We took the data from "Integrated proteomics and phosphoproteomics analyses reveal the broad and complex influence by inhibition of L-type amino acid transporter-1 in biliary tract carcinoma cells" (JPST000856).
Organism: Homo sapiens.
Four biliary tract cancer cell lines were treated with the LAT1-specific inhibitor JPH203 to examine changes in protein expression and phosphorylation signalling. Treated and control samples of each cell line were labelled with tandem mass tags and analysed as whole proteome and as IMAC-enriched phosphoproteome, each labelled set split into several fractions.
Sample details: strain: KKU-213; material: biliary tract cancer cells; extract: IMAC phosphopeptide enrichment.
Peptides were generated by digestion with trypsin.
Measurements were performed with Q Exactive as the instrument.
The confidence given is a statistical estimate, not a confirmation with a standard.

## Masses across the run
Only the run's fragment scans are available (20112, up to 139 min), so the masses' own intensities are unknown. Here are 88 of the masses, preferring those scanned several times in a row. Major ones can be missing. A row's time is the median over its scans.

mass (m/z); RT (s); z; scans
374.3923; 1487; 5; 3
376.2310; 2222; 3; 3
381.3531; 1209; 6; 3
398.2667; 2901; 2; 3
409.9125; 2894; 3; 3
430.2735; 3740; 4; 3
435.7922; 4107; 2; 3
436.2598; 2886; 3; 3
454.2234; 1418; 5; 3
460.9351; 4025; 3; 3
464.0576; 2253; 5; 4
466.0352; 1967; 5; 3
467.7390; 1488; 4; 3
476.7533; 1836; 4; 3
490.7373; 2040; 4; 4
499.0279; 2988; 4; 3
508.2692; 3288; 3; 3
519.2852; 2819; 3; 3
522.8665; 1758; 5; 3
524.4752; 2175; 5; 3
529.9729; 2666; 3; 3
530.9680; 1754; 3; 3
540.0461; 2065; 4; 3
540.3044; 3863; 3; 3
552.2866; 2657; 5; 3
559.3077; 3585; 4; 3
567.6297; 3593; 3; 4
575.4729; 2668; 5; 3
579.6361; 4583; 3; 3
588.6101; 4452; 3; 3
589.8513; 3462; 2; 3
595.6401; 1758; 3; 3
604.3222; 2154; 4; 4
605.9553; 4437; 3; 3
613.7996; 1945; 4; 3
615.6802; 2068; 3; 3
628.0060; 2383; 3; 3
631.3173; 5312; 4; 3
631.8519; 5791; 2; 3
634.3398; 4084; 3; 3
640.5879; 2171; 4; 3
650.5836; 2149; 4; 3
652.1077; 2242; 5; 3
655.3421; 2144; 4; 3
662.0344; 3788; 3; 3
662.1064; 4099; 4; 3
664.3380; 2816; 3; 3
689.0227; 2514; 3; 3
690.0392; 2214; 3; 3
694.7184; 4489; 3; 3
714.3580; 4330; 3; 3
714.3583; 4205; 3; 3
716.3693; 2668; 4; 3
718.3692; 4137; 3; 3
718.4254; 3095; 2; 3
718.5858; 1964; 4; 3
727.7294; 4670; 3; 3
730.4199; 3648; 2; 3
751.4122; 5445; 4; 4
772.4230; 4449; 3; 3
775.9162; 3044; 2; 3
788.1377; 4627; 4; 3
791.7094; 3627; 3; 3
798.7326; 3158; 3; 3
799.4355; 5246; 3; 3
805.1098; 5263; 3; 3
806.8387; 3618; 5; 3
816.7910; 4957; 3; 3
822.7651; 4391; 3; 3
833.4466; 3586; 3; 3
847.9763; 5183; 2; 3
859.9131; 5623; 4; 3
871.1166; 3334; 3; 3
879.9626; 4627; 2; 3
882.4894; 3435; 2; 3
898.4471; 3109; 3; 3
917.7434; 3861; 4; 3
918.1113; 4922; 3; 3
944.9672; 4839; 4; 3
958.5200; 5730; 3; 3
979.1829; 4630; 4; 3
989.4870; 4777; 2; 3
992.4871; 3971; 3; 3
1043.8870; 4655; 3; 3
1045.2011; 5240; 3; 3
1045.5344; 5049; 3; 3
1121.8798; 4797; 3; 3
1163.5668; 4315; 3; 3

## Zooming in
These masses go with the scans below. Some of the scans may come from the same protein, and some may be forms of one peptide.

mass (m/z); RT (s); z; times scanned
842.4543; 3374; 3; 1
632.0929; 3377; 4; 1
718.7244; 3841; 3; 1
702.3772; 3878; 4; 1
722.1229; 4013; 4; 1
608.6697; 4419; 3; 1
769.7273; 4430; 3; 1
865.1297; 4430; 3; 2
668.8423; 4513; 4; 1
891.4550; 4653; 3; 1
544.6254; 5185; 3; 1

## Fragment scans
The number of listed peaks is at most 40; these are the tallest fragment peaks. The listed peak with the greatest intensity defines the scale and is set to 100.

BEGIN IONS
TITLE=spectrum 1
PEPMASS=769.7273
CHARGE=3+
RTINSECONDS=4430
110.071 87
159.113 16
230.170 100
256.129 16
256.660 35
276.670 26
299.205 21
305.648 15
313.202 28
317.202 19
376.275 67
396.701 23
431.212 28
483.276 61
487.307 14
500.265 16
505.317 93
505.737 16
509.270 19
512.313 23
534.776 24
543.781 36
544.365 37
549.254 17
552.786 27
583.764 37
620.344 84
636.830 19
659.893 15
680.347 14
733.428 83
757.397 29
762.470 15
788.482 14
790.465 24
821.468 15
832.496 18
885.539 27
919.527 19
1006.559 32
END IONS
Putative IDs:
1. [TMT6plex]-RGS[Phospho]ISSMSSVSSVLDEK[TMT6plex]	98%
Fragment ions:
376.275  y1
505.317  y2
620.344  y3
733.428  y4
832.496  y5
919.527  y6
1006.559  y7
305.648  b3++
487.307  y2-H2O
512.313  b3-H3PO4
256.660  b3-H3PO4++
313.202  b4-H3PO4++
396.701  b5-H2O++
505.737  b7-H2O++
509.270  b8-H3PO4++
549.254  b8-H2O++
552.786  b9-H3PO4++
230.170  intact tag

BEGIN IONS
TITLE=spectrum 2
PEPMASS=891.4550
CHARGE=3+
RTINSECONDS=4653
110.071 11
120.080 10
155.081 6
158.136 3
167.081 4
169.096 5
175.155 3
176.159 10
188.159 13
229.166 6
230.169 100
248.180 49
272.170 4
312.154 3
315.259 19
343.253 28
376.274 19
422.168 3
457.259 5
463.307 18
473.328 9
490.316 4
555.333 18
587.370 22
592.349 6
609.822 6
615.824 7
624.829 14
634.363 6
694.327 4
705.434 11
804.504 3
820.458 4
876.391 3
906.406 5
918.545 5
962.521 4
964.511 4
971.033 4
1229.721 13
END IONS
Putative IDs:
1. [TMT6plex]-LPNNS[Phospho]SRPST[Phospho]PTINVLESK[TMT6plex]	25%
2. [TMT6plex]-LPNNSS[Phospho]RPST[Phospho]PTINVLESK[TMT6plex]	20%
3. [TMT6plex]-LPNNSSRPS[Phospho]T[Phospho]PTINVLESK[TMT6plex]	15%
4. [TMT6plex]-LPNNS[Phospho]S[Phospho]RPSTPTINVLESK[TMT6plex]	10%
5. something unlisted	30%
Fragment ions, taking the likeliest candidate:
376.274  y1
463.307  y2
592.349  y3
705.434  y4
804.504  y5
918.545  y6
1229.721  y9
343.253  b1
315.259  a1
230.169  intact tag

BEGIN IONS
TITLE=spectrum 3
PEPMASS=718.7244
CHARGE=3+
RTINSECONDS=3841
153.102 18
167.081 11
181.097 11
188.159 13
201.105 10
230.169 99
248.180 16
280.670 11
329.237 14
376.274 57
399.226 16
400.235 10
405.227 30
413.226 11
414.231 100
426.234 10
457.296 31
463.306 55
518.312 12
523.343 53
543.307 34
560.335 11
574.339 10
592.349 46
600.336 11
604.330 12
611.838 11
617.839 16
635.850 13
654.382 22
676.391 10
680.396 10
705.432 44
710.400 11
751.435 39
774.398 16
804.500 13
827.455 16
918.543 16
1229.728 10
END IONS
Putative IDs:
1. [TMT6plex]-SSRPST[Phospho]PTINVLESK[TMT6plex]	75%
2. [TMT6plex]-SSRPS[Phospho]TPTINVLESK[TMT6plex]	25%
Fragment ions, taking the likeliest candidate:
376.274  y1
463.306  y2
592.349  y3
705.432  y4
804.500  y5
918.543  y6
1229.728  y9
560.335  b3
280.670  b3++
574.339  y3-H2O
543.307  b3-NH3
827.455  b6-H3PO4
414.231  b6-H3PO4++
426.234  PTIN internal
230.169  intact tag

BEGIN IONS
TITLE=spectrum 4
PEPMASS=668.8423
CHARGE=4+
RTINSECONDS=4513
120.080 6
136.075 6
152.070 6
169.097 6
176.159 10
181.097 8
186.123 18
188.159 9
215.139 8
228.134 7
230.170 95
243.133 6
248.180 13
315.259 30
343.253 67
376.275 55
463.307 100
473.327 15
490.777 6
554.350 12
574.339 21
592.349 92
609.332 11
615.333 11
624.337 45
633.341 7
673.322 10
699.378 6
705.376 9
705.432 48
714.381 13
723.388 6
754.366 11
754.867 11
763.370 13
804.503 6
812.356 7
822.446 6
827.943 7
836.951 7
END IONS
Putative IDs:
1. [TMT6plex]-LPNNS[Phospho]SRPST[Phospho]PTINVLESK[TMT6plex]	35%
2. [TMT6plex]-LPNNSS[Phospho]RPST[Phospho]PTINVLESK[TMT6plex]	20%
3. [TMT6plex]-LPNNS[Phospho]SRPS[Phospho]TPTINVLESK[TMT6plex]	10%
4. [TMT6plex]-LPNNS[Phospho]SRPSTPT[Phospho]INVLESK[TMT6plex]	10%
5. something unlisted	25%
Fragment ions, taking the likeliest candidate:
376.275  y1
463.307  y2
592.349  y3
705.432  y4
804.503  y5
343.253  b1
554.350  b3
574.339  y3-H2O
490.777  b7-H3PO4++
673.322  b10-H3PO4++
812.356  b12-H2O++
315.259  a1
215.139  TI internal
228.134  IN internal
243.133  LE internal
230.170  intact tag

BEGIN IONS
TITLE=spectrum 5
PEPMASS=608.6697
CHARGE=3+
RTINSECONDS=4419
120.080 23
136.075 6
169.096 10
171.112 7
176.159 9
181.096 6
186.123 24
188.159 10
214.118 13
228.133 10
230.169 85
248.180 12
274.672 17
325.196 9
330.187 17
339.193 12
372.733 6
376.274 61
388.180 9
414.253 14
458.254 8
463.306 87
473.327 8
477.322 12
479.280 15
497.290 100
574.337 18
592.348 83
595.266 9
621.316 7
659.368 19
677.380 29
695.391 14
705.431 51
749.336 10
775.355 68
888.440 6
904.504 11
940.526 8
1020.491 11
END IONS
Putative IDs:
1. [TMT6plex]-PST[Phospho]PTINVLESK[TMT6plex]	95%
Fragment ions:
376.274  y1
463.306  y2
592.348  y3
705.431  y4
414.253  b2
595.266  b3
1020.491  b7
574.337  y3-H2O
497.290  b3-H3PO4
695.391  b5-H3PO4
775.355  b5-H2O
888.440  b6-H2O
186.123  NV-CO internal
214.118  NV internal
228.133  IN internal
230.169  intact tag

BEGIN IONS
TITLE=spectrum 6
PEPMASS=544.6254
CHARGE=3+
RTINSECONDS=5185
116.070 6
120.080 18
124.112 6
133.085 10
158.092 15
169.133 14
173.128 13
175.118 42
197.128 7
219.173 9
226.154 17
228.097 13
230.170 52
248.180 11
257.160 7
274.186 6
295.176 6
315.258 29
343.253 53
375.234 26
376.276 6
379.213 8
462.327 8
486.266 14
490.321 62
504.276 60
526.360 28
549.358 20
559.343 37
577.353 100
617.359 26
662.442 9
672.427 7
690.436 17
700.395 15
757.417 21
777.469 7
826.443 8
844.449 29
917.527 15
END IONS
Putative IDs:
1. [TMT6plex]-IFSLSGT[Phospho]LETVR	99%
Fragment ions:
175.118  y1
274.186  y2
375.234  y3
504.276  y4
617.359  y5
343.253  b1
490.321  b2
577.353  b3
690.436  b4
777.469  b5
158.092  y1-NH3
257.160  y2-NH3
486.266  y4-H2O
700.395  y6-H3PO4
757.417  y7-H3PO4
379.213  y7-H3PO4++
844.449  y8-H3PO4
559.343  b3-H2O
672.427  b4-H2O
917.527  b7-H3PO4
315.258  a1
462.327  a2
549.358  a3
662.442  a4
120.080  immonium F
230.170  intact tag

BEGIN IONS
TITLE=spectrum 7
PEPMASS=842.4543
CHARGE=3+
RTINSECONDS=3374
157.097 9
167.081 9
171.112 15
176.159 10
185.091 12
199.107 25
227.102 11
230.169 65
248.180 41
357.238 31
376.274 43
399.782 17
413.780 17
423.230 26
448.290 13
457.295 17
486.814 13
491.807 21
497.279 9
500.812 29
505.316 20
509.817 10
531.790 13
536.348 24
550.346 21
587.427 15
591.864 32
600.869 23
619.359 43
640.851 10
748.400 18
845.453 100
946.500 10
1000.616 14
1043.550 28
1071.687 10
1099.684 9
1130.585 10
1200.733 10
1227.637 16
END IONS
Putative IDs:
1. [TMT6plex]-K[TMT6plex]GS[Phospho]LSSVTPSPTPENEK[TMT6plex]	98%
Fragment ions:
376.274  y1
505.316  y2
619.359  y3
748.400  y4
845.453  y5
423.230  y5++
946.500  y6
1043.550  y7
1130.585  y8
1227.637  y9
587.427  b1
357.238  b3-H3PO4++
413.780  b4-H3PO4++
457.295  b5-H3PO4++
497.279  b5-H2O++
1000.616  b6-H3PO4
500.812  b6-H3PO4++
1099.684  b7-H3PO4
550.346  b7-H3PO4++
1200.733  b8-H3PO4
600.869  b8-H3PO4++
640.851  b8-H2O++
157.097  PS-CO internal
167.081  PS-H2O internal
171.112  TP-CO internal
185.091  PS internal
199.107  TP internal
227.102  PE internal
230.169  intact tag

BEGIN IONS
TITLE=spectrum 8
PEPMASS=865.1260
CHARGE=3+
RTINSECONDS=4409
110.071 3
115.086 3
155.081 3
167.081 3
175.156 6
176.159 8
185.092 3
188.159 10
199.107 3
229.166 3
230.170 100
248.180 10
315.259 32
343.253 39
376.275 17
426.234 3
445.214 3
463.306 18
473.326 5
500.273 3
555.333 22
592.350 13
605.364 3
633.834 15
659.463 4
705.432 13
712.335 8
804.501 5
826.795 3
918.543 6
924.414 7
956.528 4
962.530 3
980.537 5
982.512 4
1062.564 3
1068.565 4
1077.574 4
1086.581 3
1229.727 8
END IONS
Relative to scan 5, this peptide measures about 769.37 Da heavier. The peaks in common include scan 5's y1, y2, y3 and y4.
Putative IDs:
1. [TMT6plex]-LPN[Deamidated]NS[Phospho]SRPSTPTINVLESK[TMT6plex]	85%
2. something unlisted	15%
Fragment ions:
376.275  y1
463.306  y2
592.350  y3
705.432  y4
804.501  y5
918.543  y6
1229.727  y9
343.253  b1
555.333  b3
633.834  b10-H3PO4++
315.259  a1
167.081  PS-H2O internal
185.092  PS internal
199.107  TP internal
426.234  PTIN internal
230.170  intact tag

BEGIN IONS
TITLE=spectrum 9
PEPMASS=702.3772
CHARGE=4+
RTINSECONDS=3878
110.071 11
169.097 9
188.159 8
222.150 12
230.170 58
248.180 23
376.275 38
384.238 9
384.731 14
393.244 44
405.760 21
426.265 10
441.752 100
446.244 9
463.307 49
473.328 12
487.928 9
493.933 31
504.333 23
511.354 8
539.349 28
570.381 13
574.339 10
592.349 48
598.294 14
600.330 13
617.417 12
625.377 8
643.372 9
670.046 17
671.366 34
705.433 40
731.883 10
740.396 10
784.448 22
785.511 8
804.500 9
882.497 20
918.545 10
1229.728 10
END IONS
Against scan 8, this peptide measures about 213.12 Da heavier. The peaks in common include scan 8's y1, y2, y3, y4, y5, y6 and y9.
Putative IDs:
1. [TMT6plex]-GRLPNN[Deamidated]S[Phospho]SRPSTPTINVLESK[TMT6plex]	70%
2. [TMT6plex]-GRLPN[Deamidated]NS[Phospho]SRPSTPTINVLESK[TMT6plex]	20%
Fragment ions, taking the likeliest candidate:
376.275  y1
463.307  y2
592.349  y3
705.433  y4
804.500  y5
918.545  y6
1229.728  y9
222.150  b2++
384.238  b5++
882.497  b6
441.752  b6++
574.339  y3-H2O
426.265  b2-NH3
539.349  b3-NH3
740.396  b12-H3PO4++
230.170  intact tag

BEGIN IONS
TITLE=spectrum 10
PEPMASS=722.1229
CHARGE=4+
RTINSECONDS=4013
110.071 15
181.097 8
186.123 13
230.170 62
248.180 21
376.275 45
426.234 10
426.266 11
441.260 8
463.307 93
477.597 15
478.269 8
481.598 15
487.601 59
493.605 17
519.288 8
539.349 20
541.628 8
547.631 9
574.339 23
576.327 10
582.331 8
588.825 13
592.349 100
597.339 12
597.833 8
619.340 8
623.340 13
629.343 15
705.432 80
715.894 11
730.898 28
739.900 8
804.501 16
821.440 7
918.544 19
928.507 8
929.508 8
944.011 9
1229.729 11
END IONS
Putative IDs:
1. [TMT6plex]-GRLPNNSS[Phospho]RPST[Phospho]PTINVLESK[TMT6plex]	35%
2. [TMT6plex]-GRLPNNS[Phospho]SRPST[Phospho]PTINVLESK[TMT6plex]	25%
3. [TMT6plex]-GRLPNNSS[Phospho]RPS[Phospho]TPTINVLESK[TMT6plex]	15%
4. [TMT6plex]-GRLPNNSS[Phospho]RPSTPT[Phospho]INVLESK[TMT6plex]	10%
5. something unlisted	15%
Fragment ions, taking the likeliest candidate:
376.275  y1
463.307  y2
592.349  y3
705.432  y4
804.501  y5
918.544  y6
1229.729  y9
441.260  b6++
574.339  y3-H2O
426.266  b2-NH3
539.349  b3-NH3
519.288  b8-H3PO4++
597.339  b9-H3PO4++
426.234  PTIN internal
230.170  intact tag

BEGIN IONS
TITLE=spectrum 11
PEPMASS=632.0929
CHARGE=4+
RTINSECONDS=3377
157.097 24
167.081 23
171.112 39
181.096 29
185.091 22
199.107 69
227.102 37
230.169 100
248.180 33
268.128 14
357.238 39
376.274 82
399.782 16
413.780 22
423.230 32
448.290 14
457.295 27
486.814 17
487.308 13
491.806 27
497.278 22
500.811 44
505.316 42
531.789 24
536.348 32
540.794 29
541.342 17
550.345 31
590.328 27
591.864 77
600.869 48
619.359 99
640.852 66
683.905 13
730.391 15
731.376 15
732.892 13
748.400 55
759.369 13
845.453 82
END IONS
The same neutral mass as scan 7, in a different charge state and at about the same time. The peaks in common include that scan's y1, y2, y3, y4, y5 and y5++.
Putative IDs:
1. [TMT6plex]-K[TMT6plex]GS[Phospho]LSSVTPSPTPENEK[TMT6plex]	98%
Fragment ions:
376.274  y1
505.316  y2
619.359  y3
748.400  y4
845.453  y5
423.230  y5++
487.308  y2-H2O
730.391  y4-H2O
731.376  y4-NH3
357.238  b3-H3PO4++
413.780  b4-H3PO4++
457.295  b5-H3PO4++
497.278  b5-H2O++
500.811  b6-H3PO4++
540.794  b6-H2O++
550.345  b7-H3PO4++
590.328  b7-H2O++
600.869  b8-H3PO4++
640.852  b8-H2O++
732.892  b10-H2O++
157.097  PS-CO internal
167.081  PS-H2O internal
171.112  TP-CO internal
181.096  TP-H2O internal
185.091  PS internal
199.107  TP internal
227.102  PE internal
230.169  intact tag

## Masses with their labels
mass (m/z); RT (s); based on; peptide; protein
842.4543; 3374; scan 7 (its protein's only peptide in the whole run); [TMT6plex]-K[TMT6plex]GS[Phospho]LSSVTPSPTPENEK[TMT6plex]; APBB2 (rests on one peptide)
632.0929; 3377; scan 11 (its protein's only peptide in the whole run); [TMT6plex]-K[TMT6plex]GS[Phospho]LSSVTPSPTPENEK[TMT6plex]; APBB2 (rests on one peptide)
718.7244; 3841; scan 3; [TMT6plex]-SSRPST[Phospho]PTINVLESK[TMT6plex] (site uncertain); EZH2
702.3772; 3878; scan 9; [TMT6plex]-GRLPNN[Deamidated]S[Phospho]SRPSTPTINVLESK[TMT6plex] (uncertain); EZH2
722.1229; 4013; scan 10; [TMT6plex]-GRLPNNSS[Phospho]RPST[Phospho]PTINVLESK[TMT6plex] (only a guess); EZH2, if the peptide is right
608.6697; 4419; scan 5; [TMT6plex]-PST[Phospho]PTINVLESK[TMT6plex]; EZH2
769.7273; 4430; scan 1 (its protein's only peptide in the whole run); [TMT6plex]-RGS[Phospho]ISSMSSVSSVLDEK[TMT6plex]; RBSN (rests on one peptide)
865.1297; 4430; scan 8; [TMT6plex]-LPN[Deamidated]NS[Phospho]SRPSTPTINVLESK[TMT6plex]; EZH2
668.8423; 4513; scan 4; [TMT6plex]-LPNNS[Phospho]SRPST[Phospho]PTINVLESK[TMT6plex] (only a guess); EZH2, if the peptide is right
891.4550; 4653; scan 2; [TMT6plex]-LPNNS[Phospho]SRPST[Phospho]PTINVLESK[TMT6plex] (only a guess); EZH2, if the peptide is right
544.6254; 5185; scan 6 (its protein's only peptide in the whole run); [TMT6plex]-IFSLSGT[Phospho]LETVR; POLDIP2 (rests on one peptide)

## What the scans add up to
- Scans 3, 5, 8 and 9: 4 peptides of Histone-lysine N-methyltransferase EZH2 (EZH2, Q15910). These scans cover residues 356-376 of its 746 residues. Scans 2, 4 and 10 may belong here too.